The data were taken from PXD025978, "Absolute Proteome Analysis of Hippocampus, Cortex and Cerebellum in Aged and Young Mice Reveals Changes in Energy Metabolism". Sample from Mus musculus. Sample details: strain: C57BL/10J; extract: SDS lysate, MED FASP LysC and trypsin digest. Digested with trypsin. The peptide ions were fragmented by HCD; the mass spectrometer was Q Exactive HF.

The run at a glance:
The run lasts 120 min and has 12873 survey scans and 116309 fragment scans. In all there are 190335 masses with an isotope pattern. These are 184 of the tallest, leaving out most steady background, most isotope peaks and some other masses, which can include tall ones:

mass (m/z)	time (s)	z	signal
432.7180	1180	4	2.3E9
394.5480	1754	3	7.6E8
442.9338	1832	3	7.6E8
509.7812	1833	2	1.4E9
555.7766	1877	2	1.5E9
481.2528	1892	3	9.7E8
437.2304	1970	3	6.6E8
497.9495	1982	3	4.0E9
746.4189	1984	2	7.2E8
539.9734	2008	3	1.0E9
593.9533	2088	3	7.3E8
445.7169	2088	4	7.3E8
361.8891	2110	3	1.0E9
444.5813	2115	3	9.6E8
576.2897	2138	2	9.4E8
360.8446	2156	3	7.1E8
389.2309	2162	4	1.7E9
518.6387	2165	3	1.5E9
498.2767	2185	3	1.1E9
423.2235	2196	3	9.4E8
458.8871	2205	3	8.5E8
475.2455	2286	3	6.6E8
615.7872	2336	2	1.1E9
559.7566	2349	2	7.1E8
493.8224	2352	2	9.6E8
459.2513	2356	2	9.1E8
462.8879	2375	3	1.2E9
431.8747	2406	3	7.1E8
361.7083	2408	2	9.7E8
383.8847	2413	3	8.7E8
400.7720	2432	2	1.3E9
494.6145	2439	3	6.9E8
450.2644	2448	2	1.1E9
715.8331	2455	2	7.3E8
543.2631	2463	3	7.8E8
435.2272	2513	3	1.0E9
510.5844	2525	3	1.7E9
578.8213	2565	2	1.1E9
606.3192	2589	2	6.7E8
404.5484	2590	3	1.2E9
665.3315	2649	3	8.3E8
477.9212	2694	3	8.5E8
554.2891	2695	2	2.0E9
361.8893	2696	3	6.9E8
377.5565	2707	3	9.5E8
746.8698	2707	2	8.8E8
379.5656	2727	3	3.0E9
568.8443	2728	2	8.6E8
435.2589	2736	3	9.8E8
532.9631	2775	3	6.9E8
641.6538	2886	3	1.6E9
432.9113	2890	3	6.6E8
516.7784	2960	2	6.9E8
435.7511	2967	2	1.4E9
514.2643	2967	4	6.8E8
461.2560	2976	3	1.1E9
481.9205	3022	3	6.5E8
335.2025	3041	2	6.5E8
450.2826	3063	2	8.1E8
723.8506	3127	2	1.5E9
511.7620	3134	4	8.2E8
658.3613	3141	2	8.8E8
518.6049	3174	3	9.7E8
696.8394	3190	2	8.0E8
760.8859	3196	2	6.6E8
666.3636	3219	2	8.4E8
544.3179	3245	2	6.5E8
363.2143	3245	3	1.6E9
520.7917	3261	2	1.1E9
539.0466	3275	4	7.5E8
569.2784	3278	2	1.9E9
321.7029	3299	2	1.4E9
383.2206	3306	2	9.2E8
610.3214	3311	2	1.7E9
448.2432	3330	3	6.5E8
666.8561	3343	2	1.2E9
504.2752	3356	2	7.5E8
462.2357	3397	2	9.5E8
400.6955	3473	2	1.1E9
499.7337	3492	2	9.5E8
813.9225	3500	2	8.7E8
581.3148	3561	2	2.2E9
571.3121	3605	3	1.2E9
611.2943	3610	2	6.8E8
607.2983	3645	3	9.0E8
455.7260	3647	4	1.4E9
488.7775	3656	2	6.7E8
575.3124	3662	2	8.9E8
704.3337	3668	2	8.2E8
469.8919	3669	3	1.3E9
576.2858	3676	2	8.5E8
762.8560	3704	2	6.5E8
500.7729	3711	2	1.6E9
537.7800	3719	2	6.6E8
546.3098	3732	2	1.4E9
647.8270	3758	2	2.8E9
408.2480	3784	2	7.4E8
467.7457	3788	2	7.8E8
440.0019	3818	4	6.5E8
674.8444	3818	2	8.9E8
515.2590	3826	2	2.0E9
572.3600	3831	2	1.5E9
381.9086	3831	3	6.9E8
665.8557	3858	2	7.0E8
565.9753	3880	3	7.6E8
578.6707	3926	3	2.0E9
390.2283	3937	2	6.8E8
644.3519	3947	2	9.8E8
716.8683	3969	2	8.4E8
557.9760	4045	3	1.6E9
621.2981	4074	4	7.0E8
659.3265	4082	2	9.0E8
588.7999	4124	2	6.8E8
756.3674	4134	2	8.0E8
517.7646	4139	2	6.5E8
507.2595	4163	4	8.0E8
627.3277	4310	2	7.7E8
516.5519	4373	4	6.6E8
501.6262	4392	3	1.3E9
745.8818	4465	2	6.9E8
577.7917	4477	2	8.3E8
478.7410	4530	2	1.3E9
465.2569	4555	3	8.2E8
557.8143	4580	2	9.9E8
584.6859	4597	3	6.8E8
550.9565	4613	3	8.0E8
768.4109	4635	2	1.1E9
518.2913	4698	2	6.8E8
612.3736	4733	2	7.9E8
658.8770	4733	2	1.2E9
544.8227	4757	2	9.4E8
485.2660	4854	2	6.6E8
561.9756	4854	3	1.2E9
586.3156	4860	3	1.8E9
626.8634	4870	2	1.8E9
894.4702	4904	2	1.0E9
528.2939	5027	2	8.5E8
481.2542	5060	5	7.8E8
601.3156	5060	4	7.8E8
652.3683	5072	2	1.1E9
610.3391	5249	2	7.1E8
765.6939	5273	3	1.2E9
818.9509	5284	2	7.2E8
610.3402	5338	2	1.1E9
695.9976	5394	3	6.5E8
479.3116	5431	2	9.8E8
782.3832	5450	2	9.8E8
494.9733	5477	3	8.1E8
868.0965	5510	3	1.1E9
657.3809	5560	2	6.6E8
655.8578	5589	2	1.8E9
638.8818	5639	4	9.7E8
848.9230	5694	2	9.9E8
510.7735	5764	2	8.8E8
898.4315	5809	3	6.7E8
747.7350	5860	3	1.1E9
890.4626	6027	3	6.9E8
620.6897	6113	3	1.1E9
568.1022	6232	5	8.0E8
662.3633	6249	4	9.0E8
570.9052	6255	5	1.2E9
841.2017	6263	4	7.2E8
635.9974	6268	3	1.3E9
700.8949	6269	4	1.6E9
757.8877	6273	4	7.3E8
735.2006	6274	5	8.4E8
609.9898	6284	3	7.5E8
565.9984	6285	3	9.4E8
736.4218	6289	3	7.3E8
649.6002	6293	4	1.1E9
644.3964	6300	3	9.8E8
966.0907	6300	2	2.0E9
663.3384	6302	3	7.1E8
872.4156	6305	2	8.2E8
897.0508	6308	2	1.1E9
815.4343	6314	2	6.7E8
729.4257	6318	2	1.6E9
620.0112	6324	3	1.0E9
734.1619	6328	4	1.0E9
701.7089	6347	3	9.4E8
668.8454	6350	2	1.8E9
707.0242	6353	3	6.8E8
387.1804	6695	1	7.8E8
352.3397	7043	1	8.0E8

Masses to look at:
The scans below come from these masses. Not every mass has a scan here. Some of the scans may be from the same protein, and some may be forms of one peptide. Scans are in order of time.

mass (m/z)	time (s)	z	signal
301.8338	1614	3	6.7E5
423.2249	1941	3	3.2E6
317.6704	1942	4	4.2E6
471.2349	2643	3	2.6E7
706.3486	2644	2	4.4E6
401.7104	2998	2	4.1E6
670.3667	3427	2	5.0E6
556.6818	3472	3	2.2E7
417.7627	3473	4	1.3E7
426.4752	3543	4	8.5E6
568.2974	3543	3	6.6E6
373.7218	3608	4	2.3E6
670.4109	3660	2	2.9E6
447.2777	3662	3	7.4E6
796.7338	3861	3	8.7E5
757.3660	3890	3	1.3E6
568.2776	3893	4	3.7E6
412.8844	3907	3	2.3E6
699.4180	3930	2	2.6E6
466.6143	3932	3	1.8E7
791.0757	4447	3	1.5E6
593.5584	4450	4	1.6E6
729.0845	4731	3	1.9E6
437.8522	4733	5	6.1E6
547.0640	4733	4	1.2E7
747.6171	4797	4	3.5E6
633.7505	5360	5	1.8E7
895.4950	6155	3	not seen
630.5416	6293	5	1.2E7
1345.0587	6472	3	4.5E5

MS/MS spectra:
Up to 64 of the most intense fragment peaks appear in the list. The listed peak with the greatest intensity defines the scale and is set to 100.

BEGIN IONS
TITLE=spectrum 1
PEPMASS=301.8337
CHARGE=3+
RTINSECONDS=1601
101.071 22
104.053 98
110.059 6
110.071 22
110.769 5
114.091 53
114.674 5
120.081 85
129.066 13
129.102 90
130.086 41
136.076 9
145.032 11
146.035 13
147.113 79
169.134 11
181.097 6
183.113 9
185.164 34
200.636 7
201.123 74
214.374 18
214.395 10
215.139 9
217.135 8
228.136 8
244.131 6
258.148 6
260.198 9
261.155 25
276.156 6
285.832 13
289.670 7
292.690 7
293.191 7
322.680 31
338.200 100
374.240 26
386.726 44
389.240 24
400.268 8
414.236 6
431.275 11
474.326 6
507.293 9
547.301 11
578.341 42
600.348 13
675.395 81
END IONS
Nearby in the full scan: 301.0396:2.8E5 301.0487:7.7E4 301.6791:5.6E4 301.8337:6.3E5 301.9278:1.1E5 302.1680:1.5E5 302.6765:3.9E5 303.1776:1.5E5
Rank 1: MPPFQRK 90%
Source protein: Protein PALS2 (Pals2, Q9JLB0)
Explained peaks: 101.07 [immonium Q]; 104.05 [immonium M]; 120.08 [immonium F]; 129.10 [y1-H2O]; 130.09 [y1-NH3]; 147.11 [y1]; 289.67 [y4++]; 338.20 [y5++]; 386.73 [y6++]; 431.28 [y3]; 578.34 [y4]; 675.40 [y5]

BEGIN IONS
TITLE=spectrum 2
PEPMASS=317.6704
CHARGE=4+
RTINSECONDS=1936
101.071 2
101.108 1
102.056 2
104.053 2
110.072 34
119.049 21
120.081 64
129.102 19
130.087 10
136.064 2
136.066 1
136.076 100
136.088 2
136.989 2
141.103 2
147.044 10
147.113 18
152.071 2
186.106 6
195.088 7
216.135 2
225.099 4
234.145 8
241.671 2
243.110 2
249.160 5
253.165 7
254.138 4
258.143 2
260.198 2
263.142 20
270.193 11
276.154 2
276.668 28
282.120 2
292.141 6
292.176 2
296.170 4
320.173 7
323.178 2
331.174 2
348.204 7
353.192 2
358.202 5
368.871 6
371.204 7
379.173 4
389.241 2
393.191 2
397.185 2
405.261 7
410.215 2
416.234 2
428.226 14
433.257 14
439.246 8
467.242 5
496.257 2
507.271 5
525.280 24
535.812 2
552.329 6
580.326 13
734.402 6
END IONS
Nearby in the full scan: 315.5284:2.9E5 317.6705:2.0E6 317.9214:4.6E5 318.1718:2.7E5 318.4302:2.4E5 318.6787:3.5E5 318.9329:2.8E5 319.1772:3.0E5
Rank 1: YIRYFPGHSK 99%
Source protein: WD repeat-containing protein 82 (Wdr82, Q8BFQ4)
Explained peaks: 101.11 [immonium K]; 110.07 [immonium H]; 120.08 [immonium F]; 129.10 [y1-H2O]; 130.09 [y1-NH3]; 136.08 [immonium Y]; 147.11 [y1]; 186.11 [y3++]; 195.09 [int. GH]; 216.14 [y2-H2O]; 225.10 [int. HS]; 234.15 [y2]; 249.16 [a2]; 254.14 [y5-H2O++]; 263.14 [y5++]; 270.19 [int. IR]; 282.12 [int. GHS]; 292.14 [int. PGH]; 292.18 [int. RY-CO]; 320.17 [int. RY]; 331.17 [y8+++]; 353.19 [y3-H2O]; 368.87 [y9+++]; 371.20 [y3]; 379.17 [int. PGHS]; 405.26 [a3]; 410.22 [y4-H2O]; 416.23 [b3-NH3]; 428.23 [y4]; 433.26 [b3]; 467.24 [int. RYF]; 496.26 [y8++]; 507.27 [y5-H2O]; 525.28 [y5]; 580.33 [int. IRYF]

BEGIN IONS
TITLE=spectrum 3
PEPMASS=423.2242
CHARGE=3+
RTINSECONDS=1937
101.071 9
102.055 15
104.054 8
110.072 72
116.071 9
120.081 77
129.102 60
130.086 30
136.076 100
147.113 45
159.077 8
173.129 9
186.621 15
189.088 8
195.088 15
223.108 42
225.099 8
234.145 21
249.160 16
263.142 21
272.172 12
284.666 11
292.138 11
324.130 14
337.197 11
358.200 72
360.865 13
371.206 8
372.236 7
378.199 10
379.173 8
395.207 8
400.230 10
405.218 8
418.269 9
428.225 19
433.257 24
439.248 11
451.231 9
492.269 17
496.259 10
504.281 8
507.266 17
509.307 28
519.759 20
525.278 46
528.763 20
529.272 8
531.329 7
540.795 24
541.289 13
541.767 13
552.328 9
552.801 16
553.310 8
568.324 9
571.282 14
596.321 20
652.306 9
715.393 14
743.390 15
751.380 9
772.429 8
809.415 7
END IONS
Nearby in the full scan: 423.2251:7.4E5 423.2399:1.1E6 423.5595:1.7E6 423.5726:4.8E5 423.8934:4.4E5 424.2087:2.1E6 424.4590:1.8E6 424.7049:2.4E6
Same neutral mass as scan 2, in a different charge state and at about the same time. Recurring here: that scan's b3, y1, y2, y3, y4, y5, y5++ and y8++.
Rank 1: YIRYFPGHSK 99%
Source protein: WD repeat-containing protein 82 (Wdr82, Q8BFQ4)
Explained peaks: 110.07 [immonium H]; 120.08 [immonium F]; 129.10 [y1-H2O]; 130.09 [y1-NH3]; 136.08 [immonium Y]; 147.11 [y1]; 195.09 [int. GH]; 225.10 [int. HS]; 234.15 [y2]; 249.16 [a2]; 263.14 [y5++]; 292.14 [int. PGH]; 371.21 [y3]; 379.17 [int. PGHS]; 428.23 [y4]; 433.26 [b3]; 496.26 [y8++]; 507.27 [y5-H2O]; 525.28 [y5]; 552.80 [y9++]; 568.32 [a4]; 596.32 [b4]; 715.39 [a5]; 743.39 [b5]

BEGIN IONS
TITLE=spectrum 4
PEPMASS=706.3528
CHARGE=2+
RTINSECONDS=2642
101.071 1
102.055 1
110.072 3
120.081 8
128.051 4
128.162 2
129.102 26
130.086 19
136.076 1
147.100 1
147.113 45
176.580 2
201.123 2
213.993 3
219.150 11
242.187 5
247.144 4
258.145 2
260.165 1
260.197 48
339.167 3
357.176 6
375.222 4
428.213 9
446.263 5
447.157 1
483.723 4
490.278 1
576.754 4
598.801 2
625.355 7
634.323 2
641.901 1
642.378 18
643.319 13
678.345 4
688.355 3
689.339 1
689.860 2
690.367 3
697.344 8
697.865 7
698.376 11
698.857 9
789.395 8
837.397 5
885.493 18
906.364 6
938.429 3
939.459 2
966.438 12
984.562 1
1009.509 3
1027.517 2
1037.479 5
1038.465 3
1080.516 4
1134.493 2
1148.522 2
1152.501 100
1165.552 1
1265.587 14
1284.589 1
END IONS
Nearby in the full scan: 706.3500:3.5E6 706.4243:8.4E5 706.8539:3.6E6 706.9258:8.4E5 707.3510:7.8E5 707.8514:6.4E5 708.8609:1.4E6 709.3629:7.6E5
Rank 1: FVSRSEMEADIK 99%
Source protein: Protein PALS2 (Pals2, Q9JLB0)
Explained peaks: 102.06 [immonium E]; 120.08 [immonium F]; 129.10 [y1-H2O]; 130.09 [y1-NH3]; 147.11 [y1]; 219.15 [a2]; 242.19 [y2-H2O]; 247.14 [b2]; 260.20 [y2]; 375.22 [y3]; 446.26 [y4]; 447.16 [int. MEAD]; 483.72 [b8++]; 490.28 [b4]; 576.75 [b10++]; 697.34 [precursor-H2O++]; 837.40 [b7]; 966.44 [b8]; 1037.48 [b9]; 1134.49 [b10-H2O]; 1148.52 [y10-NH3]; 1152.50 [b10]; 1165.55 [y10]; 1265.59 [b11]

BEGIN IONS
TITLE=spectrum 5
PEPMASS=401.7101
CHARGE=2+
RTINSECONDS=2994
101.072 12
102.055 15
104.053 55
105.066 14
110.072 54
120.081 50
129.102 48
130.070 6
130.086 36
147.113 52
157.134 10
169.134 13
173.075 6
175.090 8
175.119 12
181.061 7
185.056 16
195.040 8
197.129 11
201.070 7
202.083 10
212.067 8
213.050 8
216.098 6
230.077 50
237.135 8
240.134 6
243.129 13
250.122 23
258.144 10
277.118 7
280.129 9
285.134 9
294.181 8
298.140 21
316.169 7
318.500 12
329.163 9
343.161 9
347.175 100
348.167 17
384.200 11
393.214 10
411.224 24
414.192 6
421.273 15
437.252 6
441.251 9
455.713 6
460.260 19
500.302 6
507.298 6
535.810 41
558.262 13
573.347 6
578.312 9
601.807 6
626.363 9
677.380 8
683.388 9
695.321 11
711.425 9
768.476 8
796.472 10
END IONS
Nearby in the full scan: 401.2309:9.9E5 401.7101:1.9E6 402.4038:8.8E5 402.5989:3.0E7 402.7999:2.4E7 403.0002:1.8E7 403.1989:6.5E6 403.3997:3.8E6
Rank 1: DNLIPCK 99%
Source protein: Protein PALS2 (Pals2, Q9JLB0) (or a close relative)
Explained peaks: 129.10 [y1-H2O]; 130.09 [y1-NH3]; 147.11 [y1]; 202.08 [a2]; 212.07 [b2-H2O]; 213.05 [b2-NH3]; 230.08 [b2]; 250.12 [y2]; 329.16 [y3-H2O]; 343.16 [b3]; 347.18 [y3]; 460.26 [y4]; 573.35 [y5]

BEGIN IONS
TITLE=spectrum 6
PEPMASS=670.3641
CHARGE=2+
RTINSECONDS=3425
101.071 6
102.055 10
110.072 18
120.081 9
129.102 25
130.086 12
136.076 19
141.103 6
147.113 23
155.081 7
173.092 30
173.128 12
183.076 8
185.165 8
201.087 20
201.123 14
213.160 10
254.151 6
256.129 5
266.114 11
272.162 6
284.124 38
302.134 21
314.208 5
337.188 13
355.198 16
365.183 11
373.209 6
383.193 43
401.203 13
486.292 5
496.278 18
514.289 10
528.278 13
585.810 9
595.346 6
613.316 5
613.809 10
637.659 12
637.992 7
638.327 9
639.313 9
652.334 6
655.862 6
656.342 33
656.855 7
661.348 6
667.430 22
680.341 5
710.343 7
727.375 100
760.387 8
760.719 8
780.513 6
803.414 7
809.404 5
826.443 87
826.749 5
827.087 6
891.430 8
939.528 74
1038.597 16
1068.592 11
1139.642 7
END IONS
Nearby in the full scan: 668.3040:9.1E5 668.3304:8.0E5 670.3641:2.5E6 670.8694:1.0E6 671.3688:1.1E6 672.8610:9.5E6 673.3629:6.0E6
Rank 1: unassigned

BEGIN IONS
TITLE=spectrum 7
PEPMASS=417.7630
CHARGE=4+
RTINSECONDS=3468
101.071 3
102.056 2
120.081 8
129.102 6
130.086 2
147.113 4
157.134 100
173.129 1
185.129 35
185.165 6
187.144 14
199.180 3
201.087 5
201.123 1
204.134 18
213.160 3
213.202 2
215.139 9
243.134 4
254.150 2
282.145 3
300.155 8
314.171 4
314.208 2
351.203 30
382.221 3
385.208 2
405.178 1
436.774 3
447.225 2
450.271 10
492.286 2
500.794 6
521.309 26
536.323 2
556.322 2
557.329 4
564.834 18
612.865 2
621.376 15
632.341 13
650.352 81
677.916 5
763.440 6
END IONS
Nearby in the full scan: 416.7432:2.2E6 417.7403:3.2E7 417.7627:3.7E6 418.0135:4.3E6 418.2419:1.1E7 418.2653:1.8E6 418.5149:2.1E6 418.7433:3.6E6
Rank 1: TLVLIGAQGVGRRSLK 90%
Source protein: Protein PALS2 (Pals2, Q9JLB0) (or a close relative)
Explained peaks: 101.07 [immonium Q]; 129.10 [y1-H2O]; 130.09 [y1-NH3]; 147.11 [y1]; 187.14 [a2]; 215.14 [b2]; 314.21 [b3]; 436.77 [y8++]; 492.29 [y9-NH3++]; 536.32 [y10++]; 556.32 [y11-NH3++]; 564.83 [y11++]; 612.87 [y12-NH3++]; 621.38 [y12++]; 677.92 [y13++]
Looks chimeric with: ALEAVFGK, charge 2, m/z 417.74; its peaks: 185.13 [b2]; 204.13 [y2]; 314.17 [b3]; 351.20 [y3]; 385.21 [b4]; 450.27 [y4]; 521.31 [y5]; 650.35 [y6]

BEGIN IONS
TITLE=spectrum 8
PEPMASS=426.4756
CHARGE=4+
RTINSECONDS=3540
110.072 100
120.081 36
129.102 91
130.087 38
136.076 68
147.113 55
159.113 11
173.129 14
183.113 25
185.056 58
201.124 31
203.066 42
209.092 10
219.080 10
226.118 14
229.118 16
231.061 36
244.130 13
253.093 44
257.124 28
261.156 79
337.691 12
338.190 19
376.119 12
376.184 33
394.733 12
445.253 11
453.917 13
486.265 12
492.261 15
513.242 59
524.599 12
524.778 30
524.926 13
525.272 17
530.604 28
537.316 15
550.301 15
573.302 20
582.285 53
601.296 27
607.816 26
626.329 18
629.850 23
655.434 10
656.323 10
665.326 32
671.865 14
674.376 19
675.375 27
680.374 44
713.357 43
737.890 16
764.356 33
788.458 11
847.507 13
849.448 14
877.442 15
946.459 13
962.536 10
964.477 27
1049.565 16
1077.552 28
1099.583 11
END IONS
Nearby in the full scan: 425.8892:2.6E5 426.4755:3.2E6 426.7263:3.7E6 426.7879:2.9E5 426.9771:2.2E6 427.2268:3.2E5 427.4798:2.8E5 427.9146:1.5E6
Rank 1: IDDTIRYLSLHDNK 99%
Source protein: WD repeat-containing protein 82 (Wdr82, Q8BFQ4)
Explained peaks: 110.07 [immonium H]; 129.10 [y1-H2O]; 130.09 [y1-NH3]; 136.08 [immonium Y]; 147.11 [y1]; 201.12 [a2]; 203.07 [int. DD-CO]; 229.12 [b2]; 231.06 [int. DD]; 244.13 [y2-NH3]; 253.09 [int. HD]; 257.12 [y4++]; 261.16 [y2]; 376.18 [y3]; 453.92 [y11+++]; 486.27 [int. DTIR]; 492.26 [y12+++]; 513.24 [y4]; 530.60 [y13+++]; 573.30 [y9++]; 626.33 [y5]; 629.85 [y10++]; 671.87 [y11-NH3++]; 680.37 [y11++]; 713.36 [y6]; 737.89 [y12++]; 849.45 [a7]; 877.44 [b7]; 1049.57 [a9]; 1077.55 [b9]

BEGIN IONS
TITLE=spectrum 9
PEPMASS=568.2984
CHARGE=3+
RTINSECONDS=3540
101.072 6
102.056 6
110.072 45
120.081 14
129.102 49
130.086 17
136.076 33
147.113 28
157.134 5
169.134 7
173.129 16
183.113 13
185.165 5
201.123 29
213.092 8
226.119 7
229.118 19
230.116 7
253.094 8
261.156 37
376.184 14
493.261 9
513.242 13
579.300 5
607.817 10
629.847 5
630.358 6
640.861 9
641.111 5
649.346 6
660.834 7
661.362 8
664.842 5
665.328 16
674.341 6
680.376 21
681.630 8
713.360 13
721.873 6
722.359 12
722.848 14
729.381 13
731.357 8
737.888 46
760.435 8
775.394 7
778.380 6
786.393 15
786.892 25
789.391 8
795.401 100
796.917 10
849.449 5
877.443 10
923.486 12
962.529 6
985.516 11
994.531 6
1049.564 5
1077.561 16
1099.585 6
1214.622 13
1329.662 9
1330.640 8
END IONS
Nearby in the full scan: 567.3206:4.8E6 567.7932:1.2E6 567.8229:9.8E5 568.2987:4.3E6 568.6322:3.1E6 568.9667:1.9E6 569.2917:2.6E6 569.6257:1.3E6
The same neutral mass as scan 8, in a different charge state and at about the same time. The peaks in common include that scan's y1, y2, y3, y4, y6, y10++, y11++ and y12++.
Rank 1: IDDTIRYLSLHDNK 99%
Source protein: WD repeat-containing protein 82 (Wdr82, Q8BFQ4)
Explained peaks: 110.07 [immonium H]; 129.10 [y1-H2O]; 130.09 [y1-NH3]; 136.08 [immonium Y]; 147.11 [y1]; 201.12 [a2]; 229.12 [b2]; 253.09 [int. HD]; 261.16 [y2]; 376.18 [y3]; 513.24 [y4]; 629.85 [y10++]; 680.38 [y11++]; 713.36 [y6]; 721.87 [b12++]; 729.38 [y12-NH3++]; 737.89 [y12++]; 786.39 [y13-H2O++]; 786.89 [y13-NH3++]; 795.40 [y13++]; 849.45 [a7]; 877.44 [b7]; 1049.56 [a9]; 1077.56 [b9]

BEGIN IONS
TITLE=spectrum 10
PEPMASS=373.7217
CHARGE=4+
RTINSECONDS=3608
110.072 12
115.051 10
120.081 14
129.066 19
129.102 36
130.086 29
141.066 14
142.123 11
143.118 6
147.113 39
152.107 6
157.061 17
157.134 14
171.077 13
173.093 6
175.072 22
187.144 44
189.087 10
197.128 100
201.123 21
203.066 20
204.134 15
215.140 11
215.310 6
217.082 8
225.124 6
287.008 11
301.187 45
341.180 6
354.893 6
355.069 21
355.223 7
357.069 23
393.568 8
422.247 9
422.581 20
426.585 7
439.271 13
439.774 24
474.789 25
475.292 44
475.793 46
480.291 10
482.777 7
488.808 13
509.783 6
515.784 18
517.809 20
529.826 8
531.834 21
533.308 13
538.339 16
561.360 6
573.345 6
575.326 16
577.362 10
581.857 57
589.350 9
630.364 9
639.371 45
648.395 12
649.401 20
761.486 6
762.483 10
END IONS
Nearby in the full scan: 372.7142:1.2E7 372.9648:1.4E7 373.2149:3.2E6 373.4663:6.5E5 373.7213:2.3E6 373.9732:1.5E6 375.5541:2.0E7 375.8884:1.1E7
Rank 1: LTDSVLRSFRVAK 90%
Source protein: WD repeat-containing protein 82 (Wdr82, Q8BFQ4)
Explained peaks: 120.08 [immonium F]; 129.10 [y1-H2O]; 130.09 [y1-NH3]; 147.11 [y1]; 187.14 [a2]; 197.13 [b2-H2O]; 201.12 [y2-NH3]; 215.14 [b2]; 426.59 [y11+++]; 480.29 [y8-NH3++]; 488.81 [y8++]; 529.83 [y9-NH3++]; 538.34 [y9++]; 573.35 [y10-NH3++]; 581.86 [y10++]; 630.36 [y11-H2O++]; 639.37 [y11++]

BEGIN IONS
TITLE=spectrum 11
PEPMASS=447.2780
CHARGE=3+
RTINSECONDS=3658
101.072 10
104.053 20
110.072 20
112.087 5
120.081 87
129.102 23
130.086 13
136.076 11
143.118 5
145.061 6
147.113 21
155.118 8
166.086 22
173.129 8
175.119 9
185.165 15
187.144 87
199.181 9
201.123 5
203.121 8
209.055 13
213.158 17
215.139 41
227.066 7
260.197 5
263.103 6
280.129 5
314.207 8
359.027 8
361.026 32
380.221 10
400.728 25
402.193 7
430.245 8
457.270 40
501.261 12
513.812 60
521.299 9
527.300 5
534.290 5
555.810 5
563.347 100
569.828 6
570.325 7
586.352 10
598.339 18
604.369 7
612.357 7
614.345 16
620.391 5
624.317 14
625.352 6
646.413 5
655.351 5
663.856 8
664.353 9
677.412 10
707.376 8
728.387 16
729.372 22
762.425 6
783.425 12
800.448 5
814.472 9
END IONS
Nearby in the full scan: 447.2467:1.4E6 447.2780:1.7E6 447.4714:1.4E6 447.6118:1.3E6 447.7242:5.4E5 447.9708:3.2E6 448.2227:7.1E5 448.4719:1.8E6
Against scan 7, the neutral mass is about 328.21 Da lighter. The peaks in common include that scan's b2 and b3. Moved by the same mass, divided by the ion's charge: that scan's y11++ to 400.73 (y8++ here), y12++ to 457.27 (y9++ here), y13++ to 513.81 (y10++ here).
Rank 1: TLVLIGAQGVGRR 90%
Source protein: Protein PALS2 (Pals2, Q9JLB0) (or a close relative)
Explained peaks: 101.07 [immonium Q]; 112.09 [immonium R-NH3]; 175.12 [y1]; 187.14 [a2]; 215.14 [b2]; 314.21 [b3]; 400.73 [y8++]; 457.27 [y9++]; 513.81 [y10++]; 527.30 [y5-NH3]; 563.35 [y11++]; 783.43 [y8-NH3]; 800.45 [y8]

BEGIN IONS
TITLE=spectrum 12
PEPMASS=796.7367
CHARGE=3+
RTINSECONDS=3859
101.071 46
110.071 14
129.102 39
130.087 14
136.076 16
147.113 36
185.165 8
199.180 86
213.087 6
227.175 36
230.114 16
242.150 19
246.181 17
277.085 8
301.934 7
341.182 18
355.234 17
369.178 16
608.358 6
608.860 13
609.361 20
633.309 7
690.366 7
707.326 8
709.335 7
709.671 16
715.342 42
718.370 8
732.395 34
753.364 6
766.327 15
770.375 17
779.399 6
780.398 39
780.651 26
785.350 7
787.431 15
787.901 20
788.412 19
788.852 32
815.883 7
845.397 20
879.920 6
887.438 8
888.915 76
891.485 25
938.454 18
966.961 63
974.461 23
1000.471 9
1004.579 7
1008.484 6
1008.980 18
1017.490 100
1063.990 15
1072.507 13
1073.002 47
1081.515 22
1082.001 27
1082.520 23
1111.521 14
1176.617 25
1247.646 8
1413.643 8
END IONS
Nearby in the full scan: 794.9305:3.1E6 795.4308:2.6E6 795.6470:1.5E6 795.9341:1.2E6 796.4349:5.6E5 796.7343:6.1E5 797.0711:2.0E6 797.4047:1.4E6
Rank 1: LLQTGVSLYNTSHGFHEEEVK 99%
Source protein: Ethylmalonyl-CoA decarboxylase (Echdc1, Q9D9V3)
Explained peaks: 101.07 [immonium Q]; 110.07 [immonium H]; 129.10 [y1-H2O]; 130.09 [y1-NH3]; 136.08 [immonium Y]; 147.11 [y1]; 199.18 [a2]; 227.18 [b2]; 230.11 [int. QT]; 242.15 [int. LQ]; 246.18 [y2]; 355.23 [b3]; 633.31 [y5]; 707.33 [y12++]; 770.38 [y6]; 788.85 [y13++]; 845.40 [y14++]; 879.92 [y15-H2O++]; 888.92 [y15++]; 938.45 [y16++]; 966.96 [y17++]; 974.46 [y8]; 1008.48 [y18-H2O++]; 1008.98 [y18-NH3++]; 1017.49 [y18++]; 1072.51 [y19-H2O++]; 1073.00 [y19-NH3++]; 1081.52 [y19++]; 1111.52 [y9]; 1413.64 [y12]

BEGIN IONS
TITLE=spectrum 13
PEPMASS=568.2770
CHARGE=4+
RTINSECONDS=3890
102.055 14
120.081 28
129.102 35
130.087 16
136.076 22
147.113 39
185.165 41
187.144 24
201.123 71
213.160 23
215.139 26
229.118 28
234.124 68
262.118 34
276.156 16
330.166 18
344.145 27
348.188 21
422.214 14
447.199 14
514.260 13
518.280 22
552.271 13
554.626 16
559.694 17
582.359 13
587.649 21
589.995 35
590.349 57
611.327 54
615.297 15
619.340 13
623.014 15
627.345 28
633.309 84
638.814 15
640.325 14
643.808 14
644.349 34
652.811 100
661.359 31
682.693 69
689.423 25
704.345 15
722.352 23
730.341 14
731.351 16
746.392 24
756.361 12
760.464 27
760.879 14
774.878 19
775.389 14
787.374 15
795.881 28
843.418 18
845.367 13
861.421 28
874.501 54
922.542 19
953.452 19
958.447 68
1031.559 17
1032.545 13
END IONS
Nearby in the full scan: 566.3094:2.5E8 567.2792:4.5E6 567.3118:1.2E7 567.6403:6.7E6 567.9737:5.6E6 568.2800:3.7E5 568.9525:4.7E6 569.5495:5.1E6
Rank 1: AFVRRDWDNSGPFCGTISNK 90%
Source protein: Protein PALS2 (Pals2, Q9JLB0)
Explained peaks: 120.08 [immonium F]; 129.10 [y1-H2O]; 130.09 [y1-NH3]; 147.11 [y1]; 348.19 [y3]; 615.30 [b10-H2O++]; 619.34 [y6]; 643.81 [b11-H2O++]; 652.81 [b11++]; 704.35 [y7-H2O]; 722.35 [y7]; 774.88 [b13++]
Looks chimeric with: IERLDTDDLDEIEK, charge 3, m/z 568.62; its peaks: 276.16 [y2]; 518.28 [y4]; 627.35 [b5]; 633.31 [y5]; 746.39 [y6]; 843.42 [b7]; 861.42 [y7]; 958.45 [b8]

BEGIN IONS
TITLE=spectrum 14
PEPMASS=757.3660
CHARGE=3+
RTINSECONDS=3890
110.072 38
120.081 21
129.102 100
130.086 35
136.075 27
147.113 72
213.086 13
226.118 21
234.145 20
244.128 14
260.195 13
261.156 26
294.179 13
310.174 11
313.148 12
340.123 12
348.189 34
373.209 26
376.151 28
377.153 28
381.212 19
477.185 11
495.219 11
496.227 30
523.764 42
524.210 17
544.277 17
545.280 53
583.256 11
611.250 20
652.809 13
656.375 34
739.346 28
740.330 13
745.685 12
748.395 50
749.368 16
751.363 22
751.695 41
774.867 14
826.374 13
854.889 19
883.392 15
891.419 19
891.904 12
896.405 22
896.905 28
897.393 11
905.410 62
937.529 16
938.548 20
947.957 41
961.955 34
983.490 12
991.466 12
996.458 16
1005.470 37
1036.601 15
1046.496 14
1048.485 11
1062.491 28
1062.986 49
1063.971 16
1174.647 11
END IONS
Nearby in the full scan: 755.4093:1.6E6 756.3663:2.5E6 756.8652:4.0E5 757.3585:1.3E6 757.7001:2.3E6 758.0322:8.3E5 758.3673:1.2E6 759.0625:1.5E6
The same neutral mass as scan 13, in a different charge state and at about the same time. The peaks in common include scan 13's b11++, b13++, y1 and y3.
Rank 1: AFVRRDWDNSGPFCGTISNK 99%
Source protein: Protein PALS2 (Pals2, Q9JLB0)
Explained peaks: 120.08 [immonium F]; 129.10 [y1-H2O]; 130.09 [y1-NH3]; 147.11 [y1]; 244.13 [y2-NH3]; 261.16 [y2]; 310.17 [y6++]; 348.19 [y3]; 373.21 [b6++]; 523.76 [b8++]; 652.81 [b11++]; 751.36 [precursor-H2O+++]; 751.70 [precursor-NH3+++]; 774.87 [b13++]; 826.37 [b14++]; 854.89 [b15++]; 896.41 [b16-H2O++]; 896.91 [b16-NH3++]; 905.41 [b16++]; 961.96 [b17++]; 996.46 [b18-H2O++]; 1005.47 [b18++]; 1062.49 [b19++]; 1062.99 [b19++ isotope]

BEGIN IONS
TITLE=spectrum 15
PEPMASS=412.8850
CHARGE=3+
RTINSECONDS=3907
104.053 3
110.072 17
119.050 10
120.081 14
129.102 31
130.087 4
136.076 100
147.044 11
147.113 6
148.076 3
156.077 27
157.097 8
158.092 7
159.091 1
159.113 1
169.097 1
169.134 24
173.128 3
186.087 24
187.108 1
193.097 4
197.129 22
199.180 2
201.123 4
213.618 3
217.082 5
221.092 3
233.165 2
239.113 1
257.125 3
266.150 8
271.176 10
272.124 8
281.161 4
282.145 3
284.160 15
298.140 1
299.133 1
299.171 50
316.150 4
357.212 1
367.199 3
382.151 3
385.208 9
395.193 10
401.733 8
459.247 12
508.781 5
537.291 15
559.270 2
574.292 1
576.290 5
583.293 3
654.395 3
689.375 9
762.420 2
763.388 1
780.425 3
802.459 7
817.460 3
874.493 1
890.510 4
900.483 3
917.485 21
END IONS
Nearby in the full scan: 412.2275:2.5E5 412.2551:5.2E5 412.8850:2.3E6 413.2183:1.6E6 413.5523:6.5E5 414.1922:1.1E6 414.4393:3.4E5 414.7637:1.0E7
Rank 1: YGVDLIRYTH 99%
Source protein: WD repeat-containing protein 82 (Wdr82, Q8BFQ4)
Explained peaks: 110.07 [immonium H]; 129.10 [int. GV-CO]; 136.08 [immonium Y]; 156.08 [y1]; 157.10 [int. GV]; 193.10 [a2]; 221.09 [b2]; 239.11 [y2-H2O]; 257.13 [y2]; 272.12 [int. GVD]; 385.21 [int. GVDL]; 401.73 [y6++]; 459.25 [y7++]; 508.78 [y8++]; 537.29 [y9++]; 576.29 [y4]; 689.38 [y5]; 802.46 [y6]; 817.46 [b7]; 917.49 [y7]

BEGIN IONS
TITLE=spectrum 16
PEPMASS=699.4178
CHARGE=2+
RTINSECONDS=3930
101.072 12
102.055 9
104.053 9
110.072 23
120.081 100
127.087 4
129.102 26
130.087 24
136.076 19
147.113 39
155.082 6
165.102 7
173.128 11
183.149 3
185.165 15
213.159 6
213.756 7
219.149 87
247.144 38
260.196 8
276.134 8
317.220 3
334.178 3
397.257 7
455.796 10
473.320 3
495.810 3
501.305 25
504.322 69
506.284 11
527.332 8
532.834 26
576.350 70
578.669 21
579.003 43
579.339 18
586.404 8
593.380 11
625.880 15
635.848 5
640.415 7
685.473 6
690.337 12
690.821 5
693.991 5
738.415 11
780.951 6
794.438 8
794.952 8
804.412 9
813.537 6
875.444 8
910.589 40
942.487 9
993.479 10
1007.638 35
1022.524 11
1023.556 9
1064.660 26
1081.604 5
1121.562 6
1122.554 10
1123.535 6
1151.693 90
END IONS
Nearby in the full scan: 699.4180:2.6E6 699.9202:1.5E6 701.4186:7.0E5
Rank 1: FVSGPPQVIRGLK 99%
Source protein: Ethylmalonyl-CoA decarboxylase (Echdc1, Q9D9V3)
Explained peaks: 101.07 [immonium Q]; 120.08 [immonium F]; 127.09 [int. GP-CO]; 129.10 [y1-H2O]; 130.09 [y1-NH3]; 147.11 [y1]; 155.08 [int. GP]; 185.17 [int. VI-CO]; 213.16 [int. VI]; 219.15 [a2]; 247.14 [b2]; 260.20 [y2]; 317.22 [y3]; 334.18 [b3]; 455.80 [y8++]; 473.32 [y4]; 495.81 [y9-NH3++]; 504.32 [y9++]; 532.83 [y10++]; 576.35 [y11++]; 586.40 [y5]; 625.88 [y12++]; 685.47 [y6]; 813.54 [y7]; 910.59 [y8]; 1007.64 [y9]; 1064.66 [y10]; 1151.69 [y11]

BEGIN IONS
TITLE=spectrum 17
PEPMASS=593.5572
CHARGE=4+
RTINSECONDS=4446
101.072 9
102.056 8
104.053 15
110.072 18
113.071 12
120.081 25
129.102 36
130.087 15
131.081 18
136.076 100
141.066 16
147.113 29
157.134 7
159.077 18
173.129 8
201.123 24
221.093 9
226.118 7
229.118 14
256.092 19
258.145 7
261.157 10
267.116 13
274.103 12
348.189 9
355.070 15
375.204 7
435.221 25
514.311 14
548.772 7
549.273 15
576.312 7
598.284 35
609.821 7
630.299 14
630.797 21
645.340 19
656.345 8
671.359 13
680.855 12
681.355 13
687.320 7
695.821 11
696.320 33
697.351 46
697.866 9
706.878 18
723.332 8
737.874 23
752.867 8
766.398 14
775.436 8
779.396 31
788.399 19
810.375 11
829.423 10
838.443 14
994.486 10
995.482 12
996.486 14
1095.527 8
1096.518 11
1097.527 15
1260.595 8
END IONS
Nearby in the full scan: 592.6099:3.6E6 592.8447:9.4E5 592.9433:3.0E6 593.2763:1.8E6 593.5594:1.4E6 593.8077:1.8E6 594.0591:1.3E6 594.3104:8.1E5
Rank 1: YGVDLIRYTHAANTVVYSSNK 99%
Source protein: WD repeat-containing protein 82 (Wdr82, Q8BFQ4)
Explained peaks: 110.07 [immonium H]; 129.10 [y1-H2O]; 130.09 [y1-NH3]; 131.08 [y2++]; 136.08 [immonium Y]; 147.11 [y1]; 173.13 [int. TV-CO]; 201.12 [int. TV]; 221.09 [b2]; 229.12 [int. DL]; 261.16 [y2]; 348.19 [y3]; 435.22 [y4]; 598.28 [y5]; 609.82 [b10++]; 645.34 [b11++]; 680.86 [b12++]; 681.36 [b12++ isotope]; 697.35 [y6]; 737.87 [b13++]; 779.40 [y7-NH3]; 788.40 [b14++]; 829.42 [b15-NH3++]; 994.49 [y9-NH3]

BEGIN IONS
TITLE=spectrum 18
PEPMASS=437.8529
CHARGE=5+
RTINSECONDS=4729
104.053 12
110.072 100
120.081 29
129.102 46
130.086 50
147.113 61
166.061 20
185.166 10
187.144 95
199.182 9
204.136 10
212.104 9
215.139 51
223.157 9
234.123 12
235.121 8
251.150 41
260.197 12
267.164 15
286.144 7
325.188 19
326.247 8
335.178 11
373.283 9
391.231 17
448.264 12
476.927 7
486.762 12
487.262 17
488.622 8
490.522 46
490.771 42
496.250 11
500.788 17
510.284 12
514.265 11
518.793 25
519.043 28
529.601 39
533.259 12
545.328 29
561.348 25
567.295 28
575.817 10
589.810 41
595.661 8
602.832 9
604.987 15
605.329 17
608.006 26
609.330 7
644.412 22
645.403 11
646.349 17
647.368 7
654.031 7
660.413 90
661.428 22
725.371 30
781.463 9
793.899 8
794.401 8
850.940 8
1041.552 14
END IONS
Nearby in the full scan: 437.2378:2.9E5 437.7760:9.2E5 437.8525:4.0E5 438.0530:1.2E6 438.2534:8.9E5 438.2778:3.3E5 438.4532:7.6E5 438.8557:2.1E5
Rank 1: ILHGGMIDRQGLLHVGDIIK 95%
Source protein: Protein PALS2 (Pals2, Q9JLB0)
Explained peaks: 104.05 [immonium M]; 110.07 [immonium H]; 129.10 [y1-H2O]; 130.09 [y1-NH3]; 147.11 [y1]; 187.14 [y3++]; 199.18 [a2]; 260.20 [y2]; 373.28 [y3]; 391.23 [y7++]; 488.62 [y13+++]; 545.33 [y5]; 589.81 [b11++]; 604.99 [b17+++]; 608.01 [y17+++]; 646.35 [b12++]; 781.46 [y7]

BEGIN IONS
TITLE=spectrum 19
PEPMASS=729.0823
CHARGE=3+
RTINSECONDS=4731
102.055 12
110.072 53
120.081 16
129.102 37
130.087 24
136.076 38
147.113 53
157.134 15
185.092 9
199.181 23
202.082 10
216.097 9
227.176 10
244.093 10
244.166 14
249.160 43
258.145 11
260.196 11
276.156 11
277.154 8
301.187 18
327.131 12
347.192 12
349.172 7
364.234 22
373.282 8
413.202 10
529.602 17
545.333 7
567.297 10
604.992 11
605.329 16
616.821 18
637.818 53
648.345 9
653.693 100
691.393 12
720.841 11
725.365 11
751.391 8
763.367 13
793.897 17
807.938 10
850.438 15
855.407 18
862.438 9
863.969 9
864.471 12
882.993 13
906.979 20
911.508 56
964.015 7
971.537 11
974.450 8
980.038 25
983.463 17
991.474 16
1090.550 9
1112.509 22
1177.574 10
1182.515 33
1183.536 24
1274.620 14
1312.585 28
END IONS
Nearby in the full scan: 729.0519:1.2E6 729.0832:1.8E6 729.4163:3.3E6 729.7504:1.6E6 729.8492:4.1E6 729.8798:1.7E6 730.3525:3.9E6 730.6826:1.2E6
The same neutral mass as scan 18, at another charge and at about the same time. Recurring here: that scan's y1, y2, y3 and y5.
Rank 1: ILHGGMIDRQGLLHVGDIIK 90%
Source protein: Protein PALS2 (Pals2, Q9JLB0)
Explained peaks: 110.07 [immonium H]; 129.10 [y1-H2O]; 130.09 [y1-NH3]; 147.11 [y1]; 199.18 [a2]; 227.18 [b2]; 260.20 [y2]; 364.23 [b3]; 373.28 [y3]; 545.33 [y5]; 653.69 [y18+++]; 882.99 [y16++]; 906.98 [b17++]; 911.51 [y17++]; 971.54 [y18-NH3++]; 980.04 [y18++]

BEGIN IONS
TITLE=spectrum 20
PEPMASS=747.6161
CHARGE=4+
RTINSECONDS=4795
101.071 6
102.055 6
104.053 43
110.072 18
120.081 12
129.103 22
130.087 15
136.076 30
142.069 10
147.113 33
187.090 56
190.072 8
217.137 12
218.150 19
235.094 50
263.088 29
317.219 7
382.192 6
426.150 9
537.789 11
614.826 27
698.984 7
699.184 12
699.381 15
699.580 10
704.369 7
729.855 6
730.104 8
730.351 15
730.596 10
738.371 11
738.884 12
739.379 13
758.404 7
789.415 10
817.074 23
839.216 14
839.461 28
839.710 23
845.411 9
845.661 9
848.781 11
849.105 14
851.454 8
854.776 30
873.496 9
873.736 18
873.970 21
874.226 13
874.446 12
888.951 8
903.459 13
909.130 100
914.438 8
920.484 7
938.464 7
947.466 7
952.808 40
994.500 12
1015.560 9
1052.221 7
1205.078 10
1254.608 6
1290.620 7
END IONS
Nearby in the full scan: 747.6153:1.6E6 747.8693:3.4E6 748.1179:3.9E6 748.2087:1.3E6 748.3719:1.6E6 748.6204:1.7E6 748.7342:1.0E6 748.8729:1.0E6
Rank 1: MMYLTTRNAEFDRHEIQIYEEVAK 90%
Source protein: Protein PALS2 (Pals2, Q9JLB0)
Explained peaks: 101.07 [immonium Q]; 102.06 [immonium E]; 104.05 [immonium M]; 110.07 [immonium H]; 120.08 [immonium F]; 129.10 [y1-H2O]; 130.09 [y1-NH3]; 136.08 [immonium Y]; 147.11 [y1]; 218.15 [y2]; 235.09 [a2]; 263.09 [b2]; 317.22 [y3]; 426.15 [b3]; 537.79 [y9-H2O++]; 738.37 [y6]; 817.07 [y20+++]; 851.45 [y7]; 854.78 [y21+++]; 888.95 [y14++]; 909.13 [y22+++]; 952.81 [y23+++]

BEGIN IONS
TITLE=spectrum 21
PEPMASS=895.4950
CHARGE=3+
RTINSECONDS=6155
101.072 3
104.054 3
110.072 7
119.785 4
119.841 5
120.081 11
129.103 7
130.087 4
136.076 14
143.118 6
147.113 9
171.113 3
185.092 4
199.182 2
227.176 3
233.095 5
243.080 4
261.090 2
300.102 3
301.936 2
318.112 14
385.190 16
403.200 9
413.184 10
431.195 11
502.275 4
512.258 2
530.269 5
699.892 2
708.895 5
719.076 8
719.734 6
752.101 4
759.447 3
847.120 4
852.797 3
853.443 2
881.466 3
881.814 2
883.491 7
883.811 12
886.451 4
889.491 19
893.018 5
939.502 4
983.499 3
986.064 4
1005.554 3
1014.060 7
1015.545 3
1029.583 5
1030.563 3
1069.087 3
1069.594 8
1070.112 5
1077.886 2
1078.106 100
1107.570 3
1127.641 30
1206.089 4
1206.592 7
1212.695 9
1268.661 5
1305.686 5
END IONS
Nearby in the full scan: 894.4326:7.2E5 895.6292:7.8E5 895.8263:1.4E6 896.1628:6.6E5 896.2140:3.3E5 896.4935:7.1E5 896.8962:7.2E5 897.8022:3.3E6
Rank 1: EMGIVPSWGGTSRLVEIIGSRQALK 90%
Source protein: Ethylmalonyl-CoA decarboxylase (Echdc1, Q9D9V3)
Explained peaks: 101.07 [immonium Q]; 104.05 [immonium M]; 129.10 [y1-H2O]; 130.09 [y1-NH3]; 143.12 [int. GI-CO]; 147.11 [y1]; 171.11 [int. GI]; 185.09 [int. PS]; 199.18 [int. II-CO]; 227.18 [int. II]; 233.10 [a2]; 243.08 [b2-H2O]; 261.09 [b2]; 300.10 [b3-H2O]; 318.11 [b3]; 403.20 [a4]; 413.18 [b4-H2O]; 431.20 [b4]; 512.26 [b5-H2O]; 530.27 [b5]; 759.45 [y7]; 889.49 [precursor-H2O+++]; 893.02 [y17++]; 983.50 [b19-NH3++]; 986.06 [y18++]; 1029.58 [y19++]; 1069.09 [y20-H2O++]; 1069.59 [y20-NH3++]; 1078.11 [y20++]; 1127.64 [y21++]; 1212.70 [y23++]

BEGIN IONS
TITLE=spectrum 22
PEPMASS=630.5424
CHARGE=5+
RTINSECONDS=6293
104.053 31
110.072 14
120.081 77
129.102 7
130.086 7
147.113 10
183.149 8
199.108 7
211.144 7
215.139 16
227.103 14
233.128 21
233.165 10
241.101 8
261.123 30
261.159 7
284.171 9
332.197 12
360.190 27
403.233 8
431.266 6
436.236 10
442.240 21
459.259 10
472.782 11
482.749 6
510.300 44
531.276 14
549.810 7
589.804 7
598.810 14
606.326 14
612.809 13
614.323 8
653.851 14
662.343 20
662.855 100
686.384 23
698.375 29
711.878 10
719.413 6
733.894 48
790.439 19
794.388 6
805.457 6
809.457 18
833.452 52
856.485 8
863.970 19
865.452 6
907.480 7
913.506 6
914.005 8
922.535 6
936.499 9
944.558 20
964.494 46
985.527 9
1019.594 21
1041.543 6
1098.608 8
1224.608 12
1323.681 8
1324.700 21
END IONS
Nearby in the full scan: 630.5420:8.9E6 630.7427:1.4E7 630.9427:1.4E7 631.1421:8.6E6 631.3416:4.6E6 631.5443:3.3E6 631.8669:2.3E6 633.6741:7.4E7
Rank 1: VLRTSEFMPYVVFIAAPELETLRAMHK 99%
Source protein: Protein PALS2 (Pals2, Q9JLB0)
Explained peaks: 104.05 [immonium M]; 110.07 [immonium H]; 120.08 [immonium F]; 129.10 [y1-H2O]; 130.09 [y1-NH3]; 147.11 [y1]; 199.11 [int. PE-CO]; 215.14 [int. TL]; 227.10 [int. PE]; 233.13 [int. PY-CO]; 233.17 [int. FI-CO]; 261.12 [int. PY]; 261.16 [int. FI]; 284.17 [y2]; 332.20 [int. FIA]; 360.19 [int. PYV]; 403.23 [int. FIAA]; 431.27 [int. VFIA]; 442.24 [y11+++]; 459.26 [int. PYVV]; 482.75 [b8++]; 531.28 [b9++]; 549.81 [y9++]; 606.33 [int. PYVVF]; 612.81 [b10++]; 653.85 [y11-H2O++]; 662.34 [b11++]; 662.86 [y11++]; 686.38 [b6]; 698.38 [y12++]; 711.88 [b12++]; 719.41 [int. PYVVFI]; 733.89 [y13++]; 790.44 [y14++]; 805.46 [a7]; 833.45 [b7]; 856.49 [y7]; 863.97 [y15++]; 913.51 [y16++]; 914.01 [y16++ isotope]; 936.50 [a8]; 964.49 [b8]; 985.53 [y8]; 1098.61 [y9]; 1224.61 [b10]; 1323.68 [b11]; 1324.70 [y11]

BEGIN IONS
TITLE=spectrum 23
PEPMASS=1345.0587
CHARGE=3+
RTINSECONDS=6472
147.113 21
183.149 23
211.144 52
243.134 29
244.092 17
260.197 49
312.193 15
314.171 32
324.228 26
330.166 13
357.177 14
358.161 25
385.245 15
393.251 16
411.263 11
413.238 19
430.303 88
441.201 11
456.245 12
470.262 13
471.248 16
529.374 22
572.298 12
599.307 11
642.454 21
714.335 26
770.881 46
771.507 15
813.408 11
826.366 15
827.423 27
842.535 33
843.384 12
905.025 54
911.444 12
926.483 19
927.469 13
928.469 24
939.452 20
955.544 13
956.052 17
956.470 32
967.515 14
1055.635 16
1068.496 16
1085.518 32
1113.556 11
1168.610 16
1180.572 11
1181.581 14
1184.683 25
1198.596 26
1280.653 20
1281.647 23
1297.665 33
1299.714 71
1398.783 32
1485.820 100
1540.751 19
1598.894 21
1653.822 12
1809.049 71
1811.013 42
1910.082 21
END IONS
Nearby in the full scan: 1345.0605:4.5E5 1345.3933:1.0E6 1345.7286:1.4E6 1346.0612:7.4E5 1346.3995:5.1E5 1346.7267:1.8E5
Rank 1: LEAVSDNNLELVNEILEDITPLISVDENVAELVGILK 99%
Source protein: Protein PALS2 (Pals2, Q9JLB0)
Explained peaks: 147.11 [y1]; 183.15 [int. PL-CO]; 211.14 [int. PL]; 243.13 [b2]; 244.09 [int. NE]; 260.20 [y2]; 312.19 [int. ITP]; 314.17 [b3]; 324.23 [int. PLI]; 330.17 [int. DIT]; 357.18 [int. NLE]; 358.16 [int. LED]; 385.25 [a4]; 411.26 [int. PLIS]; 413.24 [b4]; 430.30 [y4]; 456.25 [int. ELVN]; 470.26 [int. NLEL]; 471.25 [int. ILED]; 529.37 [y5]; 642.45 [y6]; 771.51 [y7]; 826.37 [b8-NH3]; 842.54 [y8]; 843.38 [b8]; 905.03 [y17++]; 928.47 [a9]; 939.45 [b9-NH3]; 955.54 [y18++]; 956.05 [y18++ isotope]; 956.47 [b9]; 1055.64 [y10]; 1068.50 [b10-NH3]; 1085.52 [b10]; 1180.57 [b11-H2O]; 1181.58 [b11-NH3]; 1184.68 [y11]; 1198.60 [b11]; 1280.65 [b12-NH3]; 1281.65 [b12-NH3 isotope]; 1297.67 [b12]; 1299.71 [y12]; 1398.78 [y13]; 1485.82 [y14]; 1540.75 [b14]; 1598.89 [y15]; 1653.82 [b15]; 1809.05 [y17]; 1910.08 [y18]

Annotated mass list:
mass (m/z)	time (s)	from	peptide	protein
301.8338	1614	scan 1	MPPFQRK	Pals2
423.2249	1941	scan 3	YIRYFPGHSK	Wdr82
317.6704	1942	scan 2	YIRYFPGHSK	Wdr82
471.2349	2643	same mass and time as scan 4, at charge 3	FVSRSEMEADIK	Pals2
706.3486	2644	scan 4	FVSRSEMEADIK	Pals2
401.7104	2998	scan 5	DNLIPCK	Pals2 (or a close relative)
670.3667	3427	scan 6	not assigned	-
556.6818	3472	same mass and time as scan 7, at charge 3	TLVLIGAQGVGRRSLK	Pals2 (or a close relative)
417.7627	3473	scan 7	TLVLIGAQGVGRRSLK	Pals2 (or a close relative)
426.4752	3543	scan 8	IDDTIRYLSLHDNK	Wdr82
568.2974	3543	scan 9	IDDTIRYLSLHDNK	Wdr82
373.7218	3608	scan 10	LTDSVLRSFRVAK	Wdr82
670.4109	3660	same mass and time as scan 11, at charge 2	TLVLIGAQGVGRR	Pals2 (or a close relative)
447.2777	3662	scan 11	TLVLIGAQGVGRR	Pals2 (or a close relative)
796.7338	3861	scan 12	LLQTGVSLYNTSHGFHEEEVK	Echdc1
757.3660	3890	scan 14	AFVRRDWDNSGPFCGTISNK	Pals2
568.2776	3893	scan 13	AFVRRDWDNSGPFCGTISNK	Pals2
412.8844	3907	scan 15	YGVDLIRYTH	Wdr82
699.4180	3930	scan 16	FVSGPPQVIRGLK	Echdc1
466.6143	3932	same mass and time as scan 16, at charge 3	FVSGPPQVIRGLK	Echdc1
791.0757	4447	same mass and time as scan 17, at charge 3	YGVDLIRYTHAANTVVYSSNK	Wdr82
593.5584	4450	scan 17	YGVDLIRYTHAANTVVYSSNK	Wdr82
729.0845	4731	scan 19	ILHGGMIDRQGLLHVGDIIK	Pals2
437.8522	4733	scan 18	ILHGGMIDRQGLLHVGDIIK	Pals2
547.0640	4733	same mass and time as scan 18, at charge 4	ILHGGMIDRQGLLHVGDIIK	Pals2
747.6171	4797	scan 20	MMYLTTRNAEFDRHEIQIYEEVAK	Pals2
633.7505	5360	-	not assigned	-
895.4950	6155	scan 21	EMGIVPSWGGTSRLVEIIGSRQALK	Echdc1
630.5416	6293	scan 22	VLRTSEFMPYVVFIAAPELETLRAMHK	Pals2
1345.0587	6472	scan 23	LEAVSDNNLELVNEILEDITPLISVDENVAELVGILK	Pals2

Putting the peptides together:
- Scans 1, 4, 5, 7, 11, 13, 14, 18, 19, 20, 22 and 23: 10 peptides of Protein PALS2 (Pals2, Q9JLB0). These scans cover residues 49-85, 156-175, 244-250, 298-317, 322-368, 402-413 and 456-482 of its 553 residues. 3 of the peptides could also come from a close relative.
- Scans 2, 3, 8, 9, 10, 15 and 17: 5 peptides of WD repeat-containing protein 82 (Wdr82, Q8BFQ4). These scans cover residues 3-15 and 64-108 of its 313 residues.
- Scans 12, 16 and 21: 3 peptides of Ethylmalonyl-CoA decarboxylase (Echdc1, Q9D9V3). These scans cover residues 39-59, 201-225 and 267-279 of its 322 residues.